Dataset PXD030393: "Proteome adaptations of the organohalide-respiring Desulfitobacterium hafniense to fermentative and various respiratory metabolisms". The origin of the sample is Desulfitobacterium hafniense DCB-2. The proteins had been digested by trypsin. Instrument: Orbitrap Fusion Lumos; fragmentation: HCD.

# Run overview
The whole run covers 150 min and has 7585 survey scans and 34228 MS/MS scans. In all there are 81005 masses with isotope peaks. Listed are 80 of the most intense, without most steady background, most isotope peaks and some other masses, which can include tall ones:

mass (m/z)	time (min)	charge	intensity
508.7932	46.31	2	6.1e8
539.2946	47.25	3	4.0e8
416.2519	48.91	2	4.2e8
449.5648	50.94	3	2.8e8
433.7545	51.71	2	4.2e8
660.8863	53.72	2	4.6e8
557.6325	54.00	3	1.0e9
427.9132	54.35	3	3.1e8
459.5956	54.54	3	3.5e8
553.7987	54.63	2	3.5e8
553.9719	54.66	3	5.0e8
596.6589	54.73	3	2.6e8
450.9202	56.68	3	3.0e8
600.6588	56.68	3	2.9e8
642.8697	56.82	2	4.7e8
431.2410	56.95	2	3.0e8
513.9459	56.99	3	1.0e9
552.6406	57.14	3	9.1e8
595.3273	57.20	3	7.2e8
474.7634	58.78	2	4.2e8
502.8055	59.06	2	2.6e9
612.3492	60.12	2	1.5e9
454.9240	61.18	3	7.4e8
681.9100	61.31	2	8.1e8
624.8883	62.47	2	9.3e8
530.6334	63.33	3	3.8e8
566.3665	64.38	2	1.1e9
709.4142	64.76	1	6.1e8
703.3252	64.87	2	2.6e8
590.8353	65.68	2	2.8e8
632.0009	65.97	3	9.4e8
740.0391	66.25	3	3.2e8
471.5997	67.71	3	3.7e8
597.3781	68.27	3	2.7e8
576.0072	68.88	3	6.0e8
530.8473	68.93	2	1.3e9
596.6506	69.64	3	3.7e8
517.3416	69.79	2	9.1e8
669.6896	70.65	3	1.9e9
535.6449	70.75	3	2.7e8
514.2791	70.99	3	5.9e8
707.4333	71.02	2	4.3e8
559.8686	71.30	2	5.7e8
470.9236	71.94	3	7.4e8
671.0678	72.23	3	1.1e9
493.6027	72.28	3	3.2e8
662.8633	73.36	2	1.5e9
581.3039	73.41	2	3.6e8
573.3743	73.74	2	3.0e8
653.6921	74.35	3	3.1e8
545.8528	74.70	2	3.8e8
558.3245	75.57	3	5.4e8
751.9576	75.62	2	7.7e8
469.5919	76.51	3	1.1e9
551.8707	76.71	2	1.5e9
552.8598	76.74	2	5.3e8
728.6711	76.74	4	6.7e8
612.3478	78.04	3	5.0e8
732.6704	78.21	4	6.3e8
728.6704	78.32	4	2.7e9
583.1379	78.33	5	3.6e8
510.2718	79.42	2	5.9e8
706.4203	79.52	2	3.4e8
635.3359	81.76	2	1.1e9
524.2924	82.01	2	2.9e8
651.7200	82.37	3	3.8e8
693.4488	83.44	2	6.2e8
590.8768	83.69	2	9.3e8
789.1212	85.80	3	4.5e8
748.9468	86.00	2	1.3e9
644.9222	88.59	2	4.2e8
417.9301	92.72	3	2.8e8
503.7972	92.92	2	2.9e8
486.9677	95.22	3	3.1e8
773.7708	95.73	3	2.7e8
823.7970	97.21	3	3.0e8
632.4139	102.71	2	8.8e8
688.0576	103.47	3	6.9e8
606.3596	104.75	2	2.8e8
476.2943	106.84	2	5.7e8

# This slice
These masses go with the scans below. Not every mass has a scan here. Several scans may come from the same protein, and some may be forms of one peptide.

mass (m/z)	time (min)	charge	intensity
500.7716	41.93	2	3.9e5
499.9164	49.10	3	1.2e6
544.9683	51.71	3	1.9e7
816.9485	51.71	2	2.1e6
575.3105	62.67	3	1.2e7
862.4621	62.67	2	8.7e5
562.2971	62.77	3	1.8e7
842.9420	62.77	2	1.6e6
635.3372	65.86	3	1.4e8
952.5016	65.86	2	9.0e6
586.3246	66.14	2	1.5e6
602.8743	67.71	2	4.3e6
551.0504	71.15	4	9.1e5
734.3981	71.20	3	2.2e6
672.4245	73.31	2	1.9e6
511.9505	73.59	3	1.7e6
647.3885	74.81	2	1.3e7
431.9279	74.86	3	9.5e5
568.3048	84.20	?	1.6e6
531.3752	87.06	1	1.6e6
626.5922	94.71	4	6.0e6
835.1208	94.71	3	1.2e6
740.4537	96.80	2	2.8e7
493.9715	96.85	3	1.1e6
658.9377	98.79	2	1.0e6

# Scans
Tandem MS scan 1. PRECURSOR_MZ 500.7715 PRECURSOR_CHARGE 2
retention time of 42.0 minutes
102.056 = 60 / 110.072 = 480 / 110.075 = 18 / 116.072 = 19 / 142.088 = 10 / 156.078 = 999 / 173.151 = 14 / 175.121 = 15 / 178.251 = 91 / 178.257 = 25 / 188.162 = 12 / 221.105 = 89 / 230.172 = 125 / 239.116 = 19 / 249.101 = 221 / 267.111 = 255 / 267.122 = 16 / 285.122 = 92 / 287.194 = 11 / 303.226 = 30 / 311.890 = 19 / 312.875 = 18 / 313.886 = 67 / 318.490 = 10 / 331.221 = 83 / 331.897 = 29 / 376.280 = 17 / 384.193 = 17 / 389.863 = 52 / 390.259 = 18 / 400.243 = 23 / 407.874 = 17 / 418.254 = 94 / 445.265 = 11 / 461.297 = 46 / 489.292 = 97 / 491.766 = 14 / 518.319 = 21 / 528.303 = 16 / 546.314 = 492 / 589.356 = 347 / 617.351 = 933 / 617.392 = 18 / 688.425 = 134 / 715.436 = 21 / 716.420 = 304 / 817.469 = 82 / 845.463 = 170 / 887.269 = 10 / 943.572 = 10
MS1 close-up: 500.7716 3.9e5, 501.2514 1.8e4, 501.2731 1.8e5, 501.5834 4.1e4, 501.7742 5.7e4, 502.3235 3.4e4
Ion assignments: 156.078: y1 +H, 285.122: y2 +E, 384.193: y3 +V, 331.221: b1 +[+229.1629]-T, 418.254: b2 +S, 489.292: b3 +A, 546.314: b4 +G, 617.351: b5 +A, 716.420: b6 +V, 845.463: b7 +E, 267.111: y2-H2O, 400.243: b2-H2O, 528.303: b4-H2O, 303.226: a1, 390.259: a2, 461.297: a3, 518.319: a4, 589.356: a5, 688.425: a6, 817.469: a7, 491.766: prec-H2O++, 102.056: immonium E, 110.072: immonium H, 230.172: whole tag
Interpretation: [+229.1629]-TSAGAVEH
Confidence: 0.99
Other candidates: none in contention

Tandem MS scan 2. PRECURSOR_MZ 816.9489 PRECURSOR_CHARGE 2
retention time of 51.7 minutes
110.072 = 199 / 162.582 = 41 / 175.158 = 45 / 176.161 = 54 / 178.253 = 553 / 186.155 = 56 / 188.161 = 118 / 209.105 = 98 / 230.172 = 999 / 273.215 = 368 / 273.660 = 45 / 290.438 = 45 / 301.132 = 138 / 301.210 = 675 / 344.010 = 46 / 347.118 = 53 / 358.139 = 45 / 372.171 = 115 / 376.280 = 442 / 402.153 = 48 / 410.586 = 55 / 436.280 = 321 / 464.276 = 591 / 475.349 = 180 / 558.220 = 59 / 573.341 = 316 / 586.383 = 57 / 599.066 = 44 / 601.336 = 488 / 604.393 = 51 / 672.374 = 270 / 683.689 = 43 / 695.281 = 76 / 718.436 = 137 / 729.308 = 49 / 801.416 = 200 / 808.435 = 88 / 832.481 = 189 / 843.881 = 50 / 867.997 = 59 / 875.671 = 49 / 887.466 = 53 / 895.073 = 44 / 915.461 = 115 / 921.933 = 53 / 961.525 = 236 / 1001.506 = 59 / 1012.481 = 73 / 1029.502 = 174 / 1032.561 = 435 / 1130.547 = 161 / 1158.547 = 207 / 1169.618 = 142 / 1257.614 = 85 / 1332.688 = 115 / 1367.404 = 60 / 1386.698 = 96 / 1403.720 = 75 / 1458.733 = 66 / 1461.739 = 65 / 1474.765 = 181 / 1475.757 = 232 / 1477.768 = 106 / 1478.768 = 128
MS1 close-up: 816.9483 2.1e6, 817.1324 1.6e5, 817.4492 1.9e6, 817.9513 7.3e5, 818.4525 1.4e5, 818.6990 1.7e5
Ion assignments: 376.280: y1 +K[+229.1629], 475.349: y2 +V, 604.393: y3 +E, 718.436: y4 +N, 832.481: y5 +N, 961.525: y6 +E, 1032.561: y7 +A, 1169.618: y8 +H, 1332.688: y9 +Y, 301.210: b1 +[+229.1629]-A, 464.276: b2 +Y, 601.336: b3 +H, 672.374: b4 +A, 801.416: b5 +E, 915.461: b6 +N, 1029.502: b7 +N, 1158.547: b8 +E, 1257.614: b9 +V, 586.383: y3-H2O, 1012.481: b7-NH3, 273.215: a1, 436.280: a2, 573.341: a3, 887.466: a6, 1001.506: a7, 1130.547: a8, 808.435: prec-NH3++, 209.105: HA internal, 301.132: YH internal, 358.139: ENN internal, 372.171: YHA internal, 110.072: immonium H, 230.172: whole tag
Interpretation: [+229.1629]-AYHAENNEVK[+229.1629]
Confidence: 0.99
Other candidates: none in contention

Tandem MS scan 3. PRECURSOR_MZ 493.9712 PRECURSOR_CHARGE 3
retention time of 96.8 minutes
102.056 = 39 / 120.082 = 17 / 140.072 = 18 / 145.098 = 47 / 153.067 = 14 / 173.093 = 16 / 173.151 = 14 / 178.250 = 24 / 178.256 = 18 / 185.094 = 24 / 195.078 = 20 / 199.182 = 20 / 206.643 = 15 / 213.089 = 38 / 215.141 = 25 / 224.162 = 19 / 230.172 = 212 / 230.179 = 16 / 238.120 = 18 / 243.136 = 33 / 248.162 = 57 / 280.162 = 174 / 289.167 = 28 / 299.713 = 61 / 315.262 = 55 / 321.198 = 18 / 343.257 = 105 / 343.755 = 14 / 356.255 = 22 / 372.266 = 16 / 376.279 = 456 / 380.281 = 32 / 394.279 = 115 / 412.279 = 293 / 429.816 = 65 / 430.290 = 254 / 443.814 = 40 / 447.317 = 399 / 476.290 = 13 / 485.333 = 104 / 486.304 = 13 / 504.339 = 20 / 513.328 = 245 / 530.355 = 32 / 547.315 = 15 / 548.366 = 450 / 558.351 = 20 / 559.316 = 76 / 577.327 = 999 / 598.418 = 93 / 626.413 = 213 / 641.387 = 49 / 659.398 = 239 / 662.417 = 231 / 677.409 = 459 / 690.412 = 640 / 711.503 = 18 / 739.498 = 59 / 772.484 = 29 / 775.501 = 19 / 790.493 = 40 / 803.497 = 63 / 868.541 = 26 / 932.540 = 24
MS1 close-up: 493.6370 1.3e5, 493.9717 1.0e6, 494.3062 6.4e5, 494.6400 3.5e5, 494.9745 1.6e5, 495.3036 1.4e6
Ion assignments: 376.279: y1 +K[+229.1629], 447.317: y2 +A, 224.162: y2++, 548.366: y3 +T, 677.409: y4 +E, 790.493: y5 +L, 343.257: b1 +[+229.1629]-I, 430.290: b2 +S, 577.327: b3 +M[+15.9949], 690.412: b4 +L, 803.497: b5 +L, 932.540: b6 +E, 530.355: y3-H2O, 659.398: y4-H2O, 772.484: y5-H2O, 412.279: b2-H2O, 513.328: b3-CH4SO, 559.316: b3-H2O, 626.413: b4-CH4SO, 739.498: b5-CH4SO, 868.541: b6-CH4SO, 315.262: a1, 662.417: a4, 775.501: a5, 145.098: TA-CO internal, 173.093: TA internal, 215.141: LE-CO internal, 243.136: LE internal, 102.056: immonium E, 230.172: whole tag
Interpretation: [+229.1629]-ISM[+15.9949]LLETAK[+229.1629]
Confidence: 0.99
Other candidates: none in contention

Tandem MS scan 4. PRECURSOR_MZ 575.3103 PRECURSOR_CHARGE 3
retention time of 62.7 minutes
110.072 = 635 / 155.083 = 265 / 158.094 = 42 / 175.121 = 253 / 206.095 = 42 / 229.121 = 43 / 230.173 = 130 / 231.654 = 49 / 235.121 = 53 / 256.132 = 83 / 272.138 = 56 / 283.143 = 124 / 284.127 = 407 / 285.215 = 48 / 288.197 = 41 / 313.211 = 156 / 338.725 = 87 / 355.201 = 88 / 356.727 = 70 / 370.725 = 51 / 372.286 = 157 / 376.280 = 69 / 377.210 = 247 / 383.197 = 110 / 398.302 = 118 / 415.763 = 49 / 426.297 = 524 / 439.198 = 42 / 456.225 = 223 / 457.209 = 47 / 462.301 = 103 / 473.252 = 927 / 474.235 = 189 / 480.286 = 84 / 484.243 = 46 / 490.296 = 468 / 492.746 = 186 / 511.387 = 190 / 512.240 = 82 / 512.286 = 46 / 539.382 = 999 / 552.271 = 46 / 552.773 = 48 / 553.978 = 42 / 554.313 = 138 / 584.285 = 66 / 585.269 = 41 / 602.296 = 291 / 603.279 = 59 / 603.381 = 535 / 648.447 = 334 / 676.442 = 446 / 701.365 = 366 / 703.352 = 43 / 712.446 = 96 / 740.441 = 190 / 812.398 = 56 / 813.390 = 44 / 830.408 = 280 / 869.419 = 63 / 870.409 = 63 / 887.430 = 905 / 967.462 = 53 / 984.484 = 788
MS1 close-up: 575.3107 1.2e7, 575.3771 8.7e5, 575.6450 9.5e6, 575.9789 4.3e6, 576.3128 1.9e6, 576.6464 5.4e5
Ion assignments: 175.121: y1 +R, 473.252: y4 +PSN, 602.296: y5 +E, 701.365: y6 +V, 830.408: y7 +Q[+0.9840], 887.430: y8 +G, 984.484: y9 +P, 492.746: y9++, 377.210: b1 +[+229.1629]-M[+15.9949], 490.296: b2 +I, 603.381: b3 +I, 740.441: b4 +H, 370.725: b4++, 512.286: b7++ +PGQ[+0.9840], 158.094: y1-NH3, 272.138: y2-NH3, 456.225: y4-NH3, 584.285: y5-H2O, 585.269: y5-NH3, 812.398: y7-H2O, 813.390: y7-NH3, 869.419: y8-H2O, 870.409: y8-NH3, 967.462: y9-NH3, 552.271: y10-H2O++, 426.297: b2-CH4SO, 539.382: b3-CH4SO, 676.442: b4-CH4SO, 462.301: a2, 712.446: a4, 553.978: prec-CH4SO+++, 155.083: PG internal, 229.121: Q[+0.9840]V internal, 235.121: HP internal, 284.127: PGQ[+0.9840] internal, 383.197: PGQ[+0.9840]V internal, 512.240: PGQ[+0.9840]VE internal, 110.072: immonium H, 230.173: whole tag, 552.773: y10-H2O++ iso1
Interpretation: [+229.1629]-M[+15.9949]IIHPGQ[+0.9840]VEPSNR
Confidence: 0.99
Other candidates: none in contention

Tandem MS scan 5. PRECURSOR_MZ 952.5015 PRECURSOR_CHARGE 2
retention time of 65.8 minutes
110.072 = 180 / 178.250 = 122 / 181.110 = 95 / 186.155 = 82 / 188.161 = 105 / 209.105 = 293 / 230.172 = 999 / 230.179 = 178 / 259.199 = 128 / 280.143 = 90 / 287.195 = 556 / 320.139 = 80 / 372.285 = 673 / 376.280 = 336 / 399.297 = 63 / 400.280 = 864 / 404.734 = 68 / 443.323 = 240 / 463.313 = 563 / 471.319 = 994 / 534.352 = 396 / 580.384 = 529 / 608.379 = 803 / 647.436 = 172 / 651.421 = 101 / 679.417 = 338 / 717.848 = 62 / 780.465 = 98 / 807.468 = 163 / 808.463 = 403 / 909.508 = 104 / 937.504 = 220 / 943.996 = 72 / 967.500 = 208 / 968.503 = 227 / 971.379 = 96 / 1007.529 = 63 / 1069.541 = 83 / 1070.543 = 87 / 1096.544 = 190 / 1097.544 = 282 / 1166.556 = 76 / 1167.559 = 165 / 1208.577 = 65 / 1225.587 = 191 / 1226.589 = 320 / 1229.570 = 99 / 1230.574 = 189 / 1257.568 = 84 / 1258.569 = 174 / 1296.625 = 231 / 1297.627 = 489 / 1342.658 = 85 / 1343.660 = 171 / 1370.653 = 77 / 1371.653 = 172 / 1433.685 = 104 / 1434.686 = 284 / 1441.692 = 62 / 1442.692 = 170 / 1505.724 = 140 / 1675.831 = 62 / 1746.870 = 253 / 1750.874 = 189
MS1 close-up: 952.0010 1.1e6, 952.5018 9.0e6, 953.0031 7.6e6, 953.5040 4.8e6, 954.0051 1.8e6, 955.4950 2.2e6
Ion assignments: 376.280: y1 +K[+229.1629], 463.313: y2 +S, 534.352: y3 +A, 647.436: y4 +L, 807.468: y5 +C[+57.0215], 967.500: y6 +C[+57.0215], 1096.544: y7 +E, 1225.587: y8 +E, 1296.625: y9 +A, 1433.685: y10 +H, 287.195: b1 +[+229.1629]-G, 400.280: b2 +I, 471.319: b3 +A, 608.379: b4 +H, 679.417: b5 +A, 808.463: b6 +E, 404.734: b6++, 937.504: b7 +E, 1097.544: b8 +C[+57.0215], 1257.568: b9 +C[+57.0215], 1370.653: b10 +L, 1441.692: b11 +A, 259.199: a1, 372.285: a2, 443.323: a3, 580.384: a4, 651.421: a5, 780.465: a6, 909.508: a7, 1069.541: a8, 1229.570: a9, 1342.658: a10, 943.996: prec-NH3++, 181.110: AH-CO internal, 209.105: AH internal, 280.143: AHA internal, 110.072: immonium H, 230.172: whole tag, 968.503: y6 iso1, 1070.543: a8 iso1
Interpretation: [+229.1629]-GIAHAEEC[+57.0215]C[+57.0215]LASK[+229.1629]
Confidence: 0.99
Other candidates: none in contention

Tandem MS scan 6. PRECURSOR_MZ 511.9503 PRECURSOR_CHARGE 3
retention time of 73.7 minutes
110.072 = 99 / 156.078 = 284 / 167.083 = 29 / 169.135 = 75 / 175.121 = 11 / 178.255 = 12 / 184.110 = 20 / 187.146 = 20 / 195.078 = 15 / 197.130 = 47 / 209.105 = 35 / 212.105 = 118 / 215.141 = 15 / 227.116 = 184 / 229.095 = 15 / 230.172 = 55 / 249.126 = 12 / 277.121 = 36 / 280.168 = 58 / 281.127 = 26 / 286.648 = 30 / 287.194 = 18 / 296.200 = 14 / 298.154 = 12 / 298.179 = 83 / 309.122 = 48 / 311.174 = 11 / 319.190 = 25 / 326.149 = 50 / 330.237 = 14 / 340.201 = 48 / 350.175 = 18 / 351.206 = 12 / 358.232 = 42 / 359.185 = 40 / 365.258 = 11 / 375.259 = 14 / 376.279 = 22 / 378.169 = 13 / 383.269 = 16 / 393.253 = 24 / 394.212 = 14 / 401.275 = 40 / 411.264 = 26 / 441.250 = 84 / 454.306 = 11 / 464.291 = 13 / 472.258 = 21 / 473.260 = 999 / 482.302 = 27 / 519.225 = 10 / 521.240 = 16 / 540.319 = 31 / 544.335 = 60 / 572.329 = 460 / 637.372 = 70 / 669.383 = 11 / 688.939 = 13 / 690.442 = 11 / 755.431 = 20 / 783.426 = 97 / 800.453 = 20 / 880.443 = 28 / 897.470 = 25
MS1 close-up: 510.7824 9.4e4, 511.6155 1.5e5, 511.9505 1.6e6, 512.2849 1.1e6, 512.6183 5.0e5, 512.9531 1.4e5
Ion assignments: 156.078: y1 +H, 227.116: y2 +A, 340.201: y3 +I, 441.250: y4 +T, 540.319: y5 +V, 637.372: y6 +P, 319.190: y6++, 287.194: b1 +[+229.1629]-G, 358.232: b2 +A, 473.260: b3 +D, 572.329: b4 +V, 669.383: b5 +P, 783.426: b6 +N, 897.470: b7 +N, 209.105: y2-H2O, 880.443: b7-NH3, 330.237: a2, 544.335: a4, 755.431: a6, 169.135: VP-CO internal, 184.110: PN-CO internal, 187.146: TI-CO internal, 197.130: VP internal, 212.105: PN internal, 215.141: TI internal, 229.095: NN internal, 280.168: PVT-H2O internal, 298.179: PVT internal, 311.174: VPN internal, 326.149: PNN internal, 411.264: PVTI internal, 482.302: PVTIA internal, 110.072: immonium H, 230.172: whole tag
Interpretation: [+229.1629]-GADVPNNPVTIAH
Confidence: 0.99
Other candidates: none in contention

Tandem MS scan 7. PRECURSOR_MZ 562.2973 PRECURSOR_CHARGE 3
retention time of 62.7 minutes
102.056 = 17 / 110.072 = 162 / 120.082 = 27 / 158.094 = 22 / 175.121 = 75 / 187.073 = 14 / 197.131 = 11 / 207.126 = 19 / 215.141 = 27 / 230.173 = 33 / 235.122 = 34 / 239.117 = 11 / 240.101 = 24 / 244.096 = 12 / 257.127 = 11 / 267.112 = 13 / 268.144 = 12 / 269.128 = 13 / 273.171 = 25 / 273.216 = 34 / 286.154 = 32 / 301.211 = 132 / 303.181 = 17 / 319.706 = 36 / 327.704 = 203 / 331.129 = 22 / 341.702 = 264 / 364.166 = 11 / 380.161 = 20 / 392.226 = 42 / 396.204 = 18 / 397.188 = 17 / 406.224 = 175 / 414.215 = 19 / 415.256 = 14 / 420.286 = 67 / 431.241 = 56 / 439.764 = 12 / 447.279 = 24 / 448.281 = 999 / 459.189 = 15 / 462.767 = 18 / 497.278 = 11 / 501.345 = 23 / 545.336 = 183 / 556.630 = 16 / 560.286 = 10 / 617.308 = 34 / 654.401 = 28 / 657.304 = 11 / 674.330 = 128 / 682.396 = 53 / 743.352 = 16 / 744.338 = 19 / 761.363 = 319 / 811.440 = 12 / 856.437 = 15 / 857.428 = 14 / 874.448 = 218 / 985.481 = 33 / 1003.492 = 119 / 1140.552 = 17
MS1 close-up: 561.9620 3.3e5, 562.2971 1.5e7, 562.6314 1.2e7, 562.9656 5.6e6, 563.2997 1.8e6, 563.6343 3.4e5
Ion assignments: 175.121: y1 +R, 303.181: y2 +Q, 431.241: y3 +Q, 560.286: y4 +E, 617.308: y5 +G, 674.330: y6 +G, 761.363: y7 +S, 874.448: y8 +L, 1003.492: y9 +E, 1140.552: y10 +H, 301.211: b1 +[+229.1629]-A, 448.281: b2 +F, 545.336: b3 +P, 682.396: b4 +H, 341.702: b4++, 811.440: b5 +E, 406.224: b5++, 462.767: b6++ +L, 158.094: y1-NH3, 286.154: y2-NH3, 414.215: y3-NH3, 657.304: y6-NH3, 743.352: y7-H2O, 744.338: y7-NH3, 856.437: y8-H2O, 857.428: y8-NH3, 985.481: y9-H2O, 497.278: b7-H2O++, 273.216: a1, 420.286: a2, 654.401: a4, 187.073: GE internal, 207.126: PH-CO internal, 235.122: PH internal, 239.117: HE-CO internal, 244.096: GGE internal, 257.127: QQ internal, 267.112: HE internal, 331.129: SGGE internal, 364.166: PHE internal, 102.056: immonium E, 110.072: immonium H, 120.082: immonium F, 230.173: whole tag
Interpretation: [+229.1629]-AFPHELSGGEQQR
Confidence: 0.99
Other candidates: none in contention

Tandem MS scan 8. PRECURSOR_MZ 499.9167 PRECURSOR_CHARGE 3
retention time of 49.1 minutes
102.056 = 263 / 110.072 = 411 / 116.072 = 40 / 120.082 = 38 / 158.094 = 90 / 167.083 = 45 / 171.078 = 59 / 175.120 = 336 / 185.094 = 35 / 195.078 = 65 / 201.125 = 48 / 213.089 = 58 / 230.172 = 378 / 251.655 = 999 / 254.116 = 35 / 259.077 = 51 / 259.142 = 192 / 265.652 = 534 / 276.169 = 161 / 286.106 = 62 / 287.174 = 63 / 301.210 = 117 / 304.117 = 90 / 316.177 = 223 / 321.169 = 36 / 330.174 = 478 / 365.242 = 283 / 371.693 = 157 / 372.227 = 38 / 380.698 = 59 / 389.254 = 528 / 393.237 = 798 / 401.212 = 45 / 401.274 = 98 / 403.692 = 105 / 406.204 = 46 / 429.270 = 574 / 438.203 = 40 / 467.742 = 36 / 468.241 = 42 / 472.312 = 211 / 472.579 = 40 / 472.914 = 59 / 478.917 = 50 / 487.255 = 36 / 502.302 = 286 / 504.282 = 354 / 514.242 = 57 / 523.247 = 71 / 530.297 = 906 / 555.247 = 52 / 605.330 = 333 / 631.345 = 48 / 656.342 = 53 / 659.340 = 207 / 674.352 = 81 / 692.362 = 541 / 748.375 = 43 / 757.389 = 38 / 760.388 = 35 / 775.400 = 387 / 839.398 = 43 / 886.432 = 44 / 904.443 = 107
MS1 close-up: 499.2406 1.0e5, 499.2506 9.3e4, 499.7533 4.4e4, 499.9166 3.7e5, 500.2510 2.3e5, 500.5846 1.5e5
Ion assignments: 175.120: y1 +R, 276.169: y2 +T, 389.254: y3 +I, 504.282: y4 +D, 605.330: y5 +T, 692.362: y6 +S, 839.398: y7 +M[+15.9949], 393.237: b1 +[+229.1629]-Y, 530.297: b2 +H, 265.652: b2++, 659.340: b3 +E, 330.174: b3++, 403.692: b4++ +M[+15.9949], 555.247: b7++ +STD, 158.094: y1-NH3, 259.142: y2-NH3, 372.227: y3-NH3, 487.255: y4-NH3, 674.352: y6-H2O, 775.400: y7-CH4SO, 904.443: y8-CH4SO, 321.169: b3-H2O++, 438.203: b5-H2O++, 365.242: a1, 502.302: a2, 631.345: a3, 286.106: STD-H2O internal, 304.117: STD internal, 102.056: immonium E, 110.072: immonium H, 230.172: whole tag
Interpretation: [+229.1629]-YHEM[+15.9949]STDITR
Confidence: 0.99
Other candidates: none in contention

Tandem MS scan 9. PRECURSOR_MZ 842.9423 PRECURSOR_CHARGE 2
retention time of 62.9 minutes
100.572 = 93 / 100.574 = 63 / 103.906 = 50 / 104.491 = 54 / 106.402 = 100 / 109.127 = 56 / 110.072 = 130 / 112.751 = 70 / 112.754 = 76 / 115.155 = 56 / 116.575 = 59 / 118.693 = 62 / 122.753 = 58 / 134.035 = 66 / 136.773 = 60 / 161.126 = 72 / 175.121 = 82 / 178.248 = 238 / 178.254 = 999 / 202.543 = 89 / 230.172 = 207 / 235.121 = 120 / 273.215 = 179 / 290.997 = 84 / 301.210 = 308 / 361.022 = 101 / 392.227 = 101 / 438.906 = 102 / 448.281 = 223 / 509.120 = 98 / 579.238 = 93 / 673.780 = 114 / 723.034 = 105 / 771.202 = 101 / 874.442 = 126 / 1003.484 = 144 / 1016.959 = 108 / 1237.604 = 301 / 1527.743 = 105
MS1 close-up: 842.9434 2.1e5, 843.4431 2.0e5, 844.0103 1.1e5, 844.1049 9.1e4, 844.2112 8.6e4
Same neutral mass as scan 7, in a different charge state and at about the same time. The peaks in common include scan 7's b1, b2, y1, y8 and y9.
Ion assignments: 175.121: y1 +R, 874.442: y8, 1003.484: y9 +E, 1237.604: y11 +PH, 301.210: b1 +[+229.1629]-A, 448.281: b2 +F, 273.215: a1, 110.072: immonium H, 230.172: whole tag
Interpretation: [+229.1629]-AFPHELSGGEQQR
Confidence: 0.90
Other candidates: none in contention

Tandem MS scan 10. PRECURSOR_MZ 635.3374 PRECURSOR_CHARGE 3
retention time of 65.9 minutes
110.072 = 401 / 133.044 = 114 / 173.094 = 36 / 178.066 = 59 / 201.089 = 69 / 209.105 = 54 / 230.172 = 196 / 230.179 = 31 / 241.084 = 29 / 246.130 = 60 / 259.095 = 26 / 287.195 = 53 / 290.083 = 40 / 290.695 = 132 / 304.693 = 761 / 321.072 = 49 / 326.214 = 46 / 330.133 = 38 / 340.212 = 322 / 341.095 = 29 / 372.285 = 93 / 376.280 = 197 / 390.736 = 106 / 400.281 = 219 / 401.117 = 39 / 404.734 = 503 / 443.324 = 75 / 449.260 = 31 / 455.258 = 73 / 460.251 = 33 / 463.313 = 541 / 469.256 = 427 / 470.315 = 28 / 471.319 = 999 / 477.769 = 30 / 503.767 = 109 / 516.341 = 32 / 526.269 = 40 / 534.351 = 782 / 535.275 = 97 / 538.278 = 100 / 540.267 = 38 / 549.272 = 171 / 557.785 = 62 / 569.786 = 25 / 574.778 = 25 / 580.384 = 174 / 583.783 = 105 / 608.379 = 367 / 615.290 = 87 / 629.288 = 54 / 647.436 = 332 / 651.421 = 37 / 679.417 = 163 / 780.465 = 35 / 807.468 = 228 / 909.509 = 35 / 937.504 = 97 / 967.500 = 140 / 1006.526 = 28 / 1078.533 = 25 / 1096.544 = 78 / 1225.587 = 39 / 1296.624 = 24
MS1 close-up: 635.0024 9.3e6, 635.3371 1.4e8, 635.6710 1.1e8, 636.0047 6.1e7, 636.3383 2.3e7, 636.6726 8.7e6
Same neutral mass as scan 5, in a different charge state and at about the same time. Shared peaks include scan 5's y2, y3, y4, y5, y6, y7, y8 and y9.
Ion assignments: 376.280: y1 +K[+229.1629], 463.313: y2 +S, 534.351: y3 +A, 647.436: y4 +L, 807.468: y5 +C[+57.0215], 967.500: y6 +C[+57.0215], 1096.544: y7 +E, 1225.587: y8 +E, 1296.624: y9 +A, 287.195: b1 +[+229.1629]-G, 400.281: b2 +I, 471.319: b3 +A, 608.379: b4 +H, 304.693: b4++, 679.417: b5 +A, 340.212: b5++, 404.734: b6++ +E, 937.504: b7 +E, 469.256: b7++, 549.272: b8++ +C[+57.0215], 629.288: b9++ +C[+57.0215], 516.341: y3-H2O, 1078.533: y7-H2O, 460.251: b7-H2O++, 540.267: b8-H2O++, 372.285: a2, 443.324: a3, 580.384: a4, 651.421: a5, 909.509: a7, 173.094: AE-CO internal, 201.089: AE internal, 209.105: AH internal, 241.084: EE-H2O internal, 259.095: EE internal, 290.083: EC[+57.0215] internal, 321.072: C[+57.0215]C[+57.0215] internal, 330.133: AEE internal, 110.072: immonium H, 133.044: immonium C(cam), 230.172: whole tag
Interpretation: [+229.1629]-GIAHAEEC[+57.0215]C[+57.0215]LASK[+229.1629]
Confidence: 0.99
Other candidates: none in contention

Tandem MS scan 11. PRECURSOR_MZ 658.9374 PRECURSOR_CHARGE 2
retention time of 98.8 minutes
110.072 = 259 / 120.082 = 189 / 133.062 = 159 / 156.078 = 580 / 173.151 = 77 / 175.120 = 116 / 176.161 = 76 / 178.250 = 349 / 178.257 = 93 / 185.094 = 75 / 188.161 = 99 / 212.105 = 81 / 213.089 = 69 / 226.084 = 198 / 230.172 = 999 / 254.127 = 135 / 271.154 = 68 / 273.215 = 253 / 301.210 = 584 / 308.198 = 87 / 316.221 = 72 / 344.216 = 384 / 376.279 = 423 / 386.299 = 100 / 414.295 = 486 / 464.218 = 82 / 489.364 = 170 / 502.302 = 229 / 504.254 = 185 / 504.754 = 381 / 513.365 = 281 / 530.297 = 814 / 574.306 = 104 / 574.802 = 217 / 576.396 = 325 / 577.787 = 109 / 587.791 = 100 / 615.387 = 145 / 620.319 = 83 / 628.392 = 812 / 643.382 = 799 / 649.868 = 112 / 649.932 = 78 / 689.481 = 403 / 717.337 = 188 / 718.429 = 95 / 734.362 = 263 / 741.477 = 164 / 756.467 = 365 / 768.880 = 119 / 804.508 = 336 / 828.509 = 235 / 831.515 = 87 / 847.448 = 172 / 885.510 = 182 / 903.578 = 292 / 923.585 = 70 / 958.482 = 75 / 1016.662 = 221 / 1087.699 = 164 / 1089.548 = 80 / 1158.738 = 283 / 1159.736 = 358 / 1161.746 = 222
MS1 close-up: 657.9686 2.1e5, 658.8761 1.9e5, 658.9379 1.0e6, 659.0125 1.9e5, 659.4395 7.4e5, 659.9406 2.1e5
Ion assignments: 376.279: y1 +K[+229.1629], 489.364: y2 +L, 576.396: y3 +S, 689.481: y4 +I, 804.508: y5 +D, 903.578: y6 +V, 1016.662: y7 +L, 301.210: b1 +[+229.1629]-A, 414.295: b2 +L, 513.365: b3 +V, 628.392: b4 +D, 741.477: b5 +I, 828.509: b6 +S, 923.585: b7-H2O, 273.215: a1, 386.299: a2, 649.932: prec-H2O++, 230.172: whole tag
Interpretation: [+229.1629]-ALVDISLK[+229.1629]
Confidence: 0.99
Other candidates: none in contention

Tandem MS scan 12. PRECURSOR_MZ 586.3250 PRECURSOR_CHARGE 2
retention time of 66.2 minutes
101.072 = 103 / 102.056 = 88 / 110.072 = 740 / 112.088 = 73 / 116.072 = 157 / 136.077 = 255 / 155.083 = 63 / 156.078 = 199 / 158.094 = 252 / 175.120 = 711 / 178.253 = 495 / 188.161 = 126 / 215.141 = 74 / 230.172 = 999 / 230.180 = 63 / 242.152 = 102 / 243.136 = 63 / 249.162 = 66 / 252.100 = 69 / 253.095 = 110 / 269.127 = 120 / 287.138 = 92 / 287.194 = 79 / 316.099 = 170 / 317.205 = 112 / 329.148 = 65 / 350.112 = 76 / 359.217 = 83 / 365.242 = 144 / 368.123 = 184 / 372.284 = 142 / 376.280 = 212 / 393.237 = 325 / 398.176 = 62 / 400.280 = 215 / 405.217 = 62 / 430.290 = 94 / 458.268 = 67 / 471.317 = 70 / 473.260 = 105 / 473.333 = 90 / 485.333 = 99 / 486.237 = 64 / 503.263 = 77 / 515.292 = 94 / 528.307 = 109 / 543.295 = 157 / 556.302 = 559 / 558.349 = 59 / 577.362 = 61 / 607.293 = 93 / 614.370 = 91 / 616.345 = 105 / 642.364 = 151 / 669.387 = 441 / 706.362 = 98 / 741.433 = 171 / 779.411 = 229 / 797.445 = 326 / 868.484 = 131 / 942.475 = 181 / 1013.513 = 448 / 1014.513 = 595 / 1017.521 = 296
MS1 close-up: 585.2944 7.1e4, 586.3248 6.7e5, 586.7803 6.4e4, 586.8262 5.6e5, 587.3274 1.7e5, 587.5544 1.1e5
Ion assignments: 175.120: y1 +R, 503.263: y4 +QAE, 616.345: y5 +I, 779.411: y6 +Y, 393.237: b1 +[+229.1629]-Y, 556.302: b2 +Y, 669.387: b3 +I, 797.445: b4 +Q, 868.484: b5 +A, 158.094: y1-NH3, 287.138: y2-NH3, 486.237: y4-NH3, 365.242: a1, 528.307: a2, 329.148: QAE internal, 405.217: YIQ internal, 101.072: immonium Q, 102.056: immonium E, 112.088: immonium R-NH3, 136.077: immonium Y, 230.172: whole tag
Interpretation: [+229.1629]-YYIQAER
Confidence: 0.99
Other candidates: none in contention

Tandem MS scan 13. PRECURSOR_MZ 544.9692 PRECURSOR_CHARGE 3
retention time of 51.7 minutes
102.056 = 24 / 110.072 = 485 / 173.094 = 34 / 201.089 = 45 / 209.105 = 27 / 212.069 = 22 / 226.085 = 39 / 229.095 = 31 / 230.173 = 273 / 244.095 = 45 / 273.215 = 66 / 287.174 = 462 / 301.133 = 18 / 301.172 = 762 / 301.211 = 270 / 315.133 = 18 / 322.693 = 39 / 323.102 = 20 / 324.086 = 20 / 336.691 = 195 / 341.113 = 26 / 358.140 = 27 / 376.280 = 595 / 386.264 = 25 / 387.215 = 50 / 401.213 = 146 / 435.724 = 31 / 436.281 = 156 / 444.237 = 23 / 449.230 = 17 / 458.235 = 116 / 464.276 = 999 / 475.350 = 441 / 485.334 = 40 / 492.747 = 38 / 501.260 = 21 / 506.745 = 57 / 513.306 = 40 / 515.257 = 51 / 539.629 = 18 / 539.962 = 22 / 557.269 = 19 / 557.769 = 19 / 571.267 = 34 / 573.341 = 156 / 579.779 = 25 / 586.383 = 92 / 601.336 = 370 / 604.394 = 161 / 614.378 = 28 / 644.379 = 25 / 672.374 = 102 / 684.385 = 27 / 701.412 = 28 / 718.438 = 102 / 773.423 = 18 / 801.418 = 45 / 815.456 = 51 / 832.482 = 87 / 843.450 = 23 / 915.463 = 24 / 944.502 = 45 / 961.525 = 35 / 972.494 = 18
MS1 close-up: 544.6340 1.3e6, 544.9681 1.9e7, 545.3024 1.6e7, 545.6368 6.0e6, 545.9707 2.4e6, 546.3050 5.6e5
The same neutral mass as scan 2, in a different charge state and at about the same time. Shared peaks include that scan's b5, b6, y1, y2, y3, y4, y5 and y6.
Ion assignments: 376.280: y1 +K[+229.1629], 475.350: y2 +V, 604.394: y3 +E, 718.438: y4 +N, 832.482: y5 +N, 961.525: y6 +E, 301.211: b1 +[+229.1629]-A, 464.276: b2 +Y, 601.336: b3 +H, 301.172: b3++, 672.374: b4 +A, 336.691: b4++, 801.418: b5 +E, 401.213: b5++, 915.463: b6 +N, 458.235: b6++, 515.257: b7++ +N, 579.779: b8++ +E, 586.383: y3-H2O, 701.412: y4-NH3, 815.456: y5-NH3, 944.502: y6-NH3, 449.230: b6-H2O++, 506.745: b7-NH3++, 571.267: b8-NH3++, 273.215: a1, 436.281: a2, 573.341: a3, 644.379: a4, 773.423: a5, 173.094: AE-CO internal, 201.089: AE internal, 209.105: HA internal, 226.085: EN-H2O internal, 229.095: NN internal, 244.095: EN internal, 301.133: YH internal, 315.133: AEN internal, 358.140: ENN internal, 102.056: immonium E, 110.072: immonium H, 230.173: whole tag
Interpretation: [+229.1629]-AYHAENNEVK[+229.1629]
Confidence: 0.99
Other candidates: none in contention

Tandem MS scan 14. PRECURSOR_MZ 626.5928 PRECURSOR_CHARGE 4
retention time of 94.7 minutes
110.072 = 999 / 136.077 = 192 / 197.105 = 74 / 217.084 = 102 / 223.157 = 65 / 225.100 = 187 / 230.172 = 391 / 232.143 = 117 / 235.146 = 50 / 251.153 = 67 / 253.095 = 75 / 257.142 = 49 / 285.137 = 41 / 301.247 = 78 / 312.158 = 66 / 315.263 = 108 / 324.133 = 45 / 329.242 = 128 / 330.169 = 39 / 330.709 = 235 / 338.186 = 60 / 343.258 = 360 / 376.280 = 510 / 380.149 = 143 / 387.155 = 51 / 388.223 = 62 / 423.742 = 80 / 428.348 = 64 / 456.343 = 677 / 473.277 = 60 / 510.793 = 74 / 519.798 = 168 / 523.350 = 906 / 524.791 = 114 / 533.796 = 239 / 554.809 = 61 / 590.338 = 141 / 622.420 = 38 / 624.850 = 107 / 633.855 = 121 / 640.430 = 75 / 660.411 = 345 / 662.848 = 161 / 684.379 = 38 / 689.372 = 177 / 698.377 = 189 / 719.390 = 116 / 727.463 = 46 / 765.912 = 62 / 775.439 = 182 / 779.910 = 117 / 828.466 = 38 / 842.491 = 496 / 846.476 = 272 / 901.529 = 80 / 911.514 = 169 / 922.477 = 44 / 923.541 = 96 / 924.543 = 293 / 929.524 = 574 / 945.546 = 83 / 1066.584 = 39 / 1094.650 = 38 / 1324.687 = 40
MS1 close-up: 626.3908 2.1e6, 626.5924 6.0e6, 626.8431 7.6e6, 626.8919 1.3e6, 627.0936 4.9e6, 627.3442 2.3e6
Ion assignments: 376.280: y1 +K[+229.1629], 523.350: y2 +F, 660.411: y3 +H, 330.709: y3++, 775.439: y4 +D, 388.223: y4++, 846.476: y5 +A, 423.742: y5++, 945.546: y6 +V, 473.277: y6++, 554.809: y7++ +Y, 1324.687: y9 +SE, 662.848: y9++, 719.390: y10++ +L, 343.258: b1 +[+229.1629]-I, 456.343: b2 +I, 640.430: b4 +PS, 727.463: b5 +S, 842.491: b6 +D, 929.524: b7 +S, 1066.584: b8 +H, 533.796: b8++, 590.338: b9++ +L, 633.855: b10++ +S, 698.377: b11++ +E, 779.910: b12++ +Y, 922.477: b15++ +VAD, 828.466: y5-H2O, 622.420: b4-H2O, 911.514: b7-H2O, 524.791: b8-H2O++, 624.850: b10-H2O++, 689.372: b11-H2O++, 315.263: a1, 428.348: a2, 901.529: a7, 197.105: SH-CO internal, 217.084: SE internal, 223.157: HL-CO internal, 225.100: SH internal, 251.153: HL internal, 253.095: DH internal, 257.142: HF-CO internal, 285.137: HF internal, 312.158: LSE-H2O internal, 324.133: ADH internal, 330.169: LSE internal, 338.186: SHL internal, 380.149: SEY internal, 387.155: PSSD internal, 110.072: immonium H, 136.077: immonium Y, 230.172: whole tag
Interpretation: [+229.1629]-IIPSSDSHLSEYVADHFK[+229.1629]
Confidence: 0.99
Other candidates: none in contention

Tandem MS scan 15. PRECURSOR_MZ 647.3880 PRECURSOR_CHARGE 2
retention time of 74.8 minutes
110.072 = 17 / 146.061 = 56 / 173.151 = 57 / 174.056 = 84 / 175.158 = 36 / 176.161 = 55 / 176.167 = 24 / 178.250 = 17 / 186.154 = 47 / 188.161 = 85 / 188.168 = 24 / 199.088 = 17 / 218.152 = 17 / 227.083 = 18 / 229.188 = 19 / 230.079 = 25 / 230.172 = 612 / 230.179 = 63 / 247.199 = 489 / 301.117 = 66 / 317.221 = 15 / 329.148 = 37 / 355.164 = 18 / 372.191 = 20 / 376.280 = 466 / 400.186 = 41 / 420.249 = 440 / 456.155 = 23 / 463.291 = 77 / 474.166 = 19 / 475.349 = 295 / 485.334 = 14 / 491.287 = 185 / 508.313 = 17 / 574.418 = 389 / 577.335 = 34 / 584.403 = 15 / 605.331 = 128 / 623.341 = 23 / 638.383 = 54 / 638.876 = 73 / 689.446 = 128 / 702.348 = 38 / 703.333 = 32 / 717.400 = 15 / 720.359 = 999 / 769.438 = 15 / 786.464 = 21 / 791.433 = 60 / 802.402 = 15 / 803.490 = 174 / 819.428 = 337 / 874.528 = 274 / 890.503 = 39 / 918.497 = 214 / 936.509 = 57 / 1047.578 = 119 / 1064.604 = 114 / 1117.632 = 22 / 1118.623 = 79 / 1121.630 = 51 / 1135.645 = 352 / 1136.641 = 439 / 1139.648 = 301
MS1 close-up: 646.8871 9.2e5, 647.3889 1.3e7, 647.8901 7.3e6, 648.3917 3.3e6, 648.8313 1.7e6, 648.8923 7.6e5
Ion assignments: 376.280: y1 +K[+229.1629], 475.349: y2 +V, 574.418: y3 +V, 689.446: y4 +D, 803.490: y5 +N, 874.528: y6 +A, 420.249: b1 +[+229.1629]-W[+3.9949], 491.287: b2 +A, 605.331: b3 +N, 720.359: b4 +D, 819.428: b5 +V, 918.497: b6 +V, 786.464: y5-NH3, 702.348: b4-H2O, 703.333: b4-NH3, 802.402: b5-NH3, 463.291: a2, 577.335: a3, 791.433: a5, 890.503: a6, 638.383: prec-H2O++, 638.876: prec-NH3++, 230.079: ND internal, 301.117: AND internal, 329.148: NDV internal, 400.186: ANDV internal, 230.172: whole tag
Interpretation: [+229.1629]-W[+3.9949]ANDVVK[+229.1629]
Confidence: 0.90
Other candidates: none in contention

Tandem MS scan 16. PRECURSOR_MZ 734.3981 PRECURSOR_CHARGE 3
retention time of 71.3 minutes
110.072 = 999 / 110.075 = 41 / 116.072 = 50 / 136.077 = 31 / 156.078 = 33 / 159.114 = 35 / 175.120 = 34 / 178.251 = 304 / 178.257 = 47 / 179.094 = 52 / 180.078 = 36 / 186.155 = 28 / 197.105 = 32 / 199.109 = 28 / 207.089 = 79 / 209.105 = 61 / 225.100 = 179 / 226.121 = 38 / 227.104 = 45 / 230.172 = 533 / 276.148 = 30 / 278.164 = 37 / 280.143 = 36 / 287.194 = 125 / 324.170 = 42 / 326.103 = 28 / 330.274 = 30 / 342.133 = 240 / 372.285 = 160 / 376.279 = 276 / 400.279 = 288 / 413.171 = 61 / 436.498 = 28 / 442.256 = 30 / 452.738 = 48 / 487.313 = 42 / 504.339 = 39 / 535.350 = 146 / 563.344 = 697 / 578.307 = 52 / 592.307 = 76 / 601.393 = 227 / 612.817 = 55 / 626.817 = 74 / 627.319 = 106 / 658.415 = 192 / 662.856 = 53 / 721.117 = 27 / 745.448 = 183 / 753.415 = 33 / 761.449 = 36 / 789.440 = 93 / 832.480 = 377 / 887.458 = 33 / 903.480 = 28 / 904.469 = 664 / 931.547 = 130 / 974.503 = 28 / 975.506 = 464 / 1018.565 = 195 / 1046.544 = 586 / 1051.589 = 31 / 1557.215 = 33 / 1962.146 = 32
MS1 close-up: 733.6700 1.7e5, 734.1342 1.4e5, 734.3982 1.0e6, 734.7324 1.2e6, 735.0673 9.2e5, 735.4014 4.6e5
Ion assignments: 376.279: y1 +K[+229.1629], 504.339: y2 +Q, 601.393: y3 +P, 658.415: y4 +G, 745.448: y5 +S, 832.480: y6 +S, 931.547: y7 +V, 287.194: b1 +[+229.1629]-G, 400.279: b2 +L, 563.344: b3 +Y, 789.440: b5 +PE, 904.469: b6 +D, 975.506: b7 +A, 1046.544: b8 +A, 592.307: b9++ +H, 487.313: y2-NH3, 626.817: b10-H2O++, 372.285: a2, 535.350: a3, 761.449: a5, 197.105: HS-CO internal, 199.109: PE-CO internal, 207.089: HS-H2O internal, 209.105: AH internal, 225.100: HS internal, 226.121: PQ internal, 227.104: PE internal, 280.143: AAH internal, 324.170: HSV internal, 342.133: PED internal, 413.171: PEDA internal, 110.072: immonium H, 136.077: immonium Y, 230.172: whole tag, 627.319: b10-H2O++ iso1
Interpretation: [+229.1629]-GLYPEDAAHSVSSGPQK[+229.1629]
Confidence: 0.99
Other candidates: none in contention

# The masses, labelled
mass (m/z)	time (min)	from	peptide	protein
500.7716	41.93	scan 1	[+229.1629]-TSAGAVEH	RNA methyltransferase, TrmH family, group 3 (B8G1U5)
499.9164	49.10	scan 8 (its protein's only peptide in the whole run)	[+229.1629]-YHEM[+15.9949]STDITR	Glycolate oxidase iron-sulfur subunit (B8FVY4) (rests on one peptide)
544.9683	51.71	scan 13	[+229.1629]-AYHAENNEVK[+229.1629]	S-adenosyl-L-methionine-dependent methyltransferase (B8FZW7)
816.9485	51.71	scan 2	[+229.1629]-AYHAENNEVK[+229.1629]	S-adenosyl-L-methionine-dependent methyltransferase (B8FZW7)
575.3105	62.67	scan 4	[+229.1629]-M[+15.9949]IIHPGQ[+0.9840]VEPSNR	Citryl-CoA lyase (B8G048)
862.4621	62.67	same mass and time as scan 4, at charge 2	[+229.1629]-M[+15.9949]IIHPGQ[+0.9840]VEPSNR	Citryl-CoA lyase (B8G048)
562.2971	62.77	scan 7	[+229.1629]-AFPHELSGGEQQR	ftsE
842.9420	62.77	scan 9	[+229.1629]-AFPHELSGGEQQR	ftsE
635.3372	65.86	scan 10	[+229.1629]-GIAHAEEC[+57.0215]C[+57.0215]LASK[+229.1629]	Citryl-CoA lyase (B8G048)
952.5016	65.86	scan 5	[+229.1629]-GIAHAEEC[+57.0215]C[+57.0215]LASK[+229.1629]	Citryl-CoA lyase (B8G048)
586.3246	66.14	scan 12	[+229.1629]-YYIQAER	Peptidase M24 (B8FWU0)
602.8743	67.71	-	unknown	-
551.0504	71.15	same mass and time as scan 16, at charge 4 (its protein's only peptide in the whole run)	[+229.1629]-GLYPEDAAHSVSSGPQK[+229.1629]	Major facilitator superfamily MFS_1 (B8FSX9) (rests on one peptide)
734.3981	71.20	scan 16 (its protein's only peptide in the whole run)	[+229.1629]-GLYPEDAAHSVSSGPQK[+229.1629]	Major facilitator superfamily MFS_1 (B8FSX9) (rests on one peptide)
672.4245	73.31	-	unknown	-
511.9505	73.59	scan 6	[+229.1629]-GADVPNNPVTIAH	Peptidase M24 (B8FWU0)
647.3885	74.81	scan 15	[+229.1629]-W[+3.9949]ANDVVK[+229.1629]	Citryl-CoA lyase (B8G048)
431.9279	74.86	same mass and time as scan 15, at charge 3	[+229.1629]-W[+3.9949]ANDVVK[+229.1629]	Citryl-CoA lyase (B8G048)
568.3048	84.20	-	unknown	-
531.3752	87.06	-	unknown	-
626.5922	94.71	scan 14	[+229.1629]-IIPSSDSHLSEYVADHFK[+229.1629]	Peptidase M24 (B8FWU0)
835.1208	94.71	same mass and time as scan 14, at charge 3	[+229.1629]-IIPSSDSHLSEYVADHFK[+229.1629]	Peptidase M24 (B8FWU0)
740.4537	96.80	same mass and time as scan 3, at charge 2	[+229.1629]-ISM[+15.9949]LLETAK[+229.1629]	Citryl-CoA lyase (B8G048)
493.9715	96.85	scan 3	[+229.1629]-ISM[+15.9949]LLETAK[+229.1629]	Citryl-CoA lyase (B8G048)
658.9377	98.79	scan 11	[+229.1629]-ALVDISLK[+229.1629]	ftsE

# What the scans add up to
- Scans 3, 4, 5, 10 and 15: 4 peptides of Citryl-CoA lyase (Dhaf_3086, B8G048). These scans cover residues 124-145, 220-232 and 243-249 of its 295 residues.
- Scans 6, 12 and 14: 3 peptides of Peptidase M24 (Dhaf_4587, B8FWU0). These scans cover residues 23-40, 70-76 and 204-216 of its 590 residues.
- Scans 7, 9 and 11: 2 peptides of Cell division ATP-binding protein FtsE (ftsE, B8FYY5). These scans cover residues 17-24 and 133-145 of its 228 residues.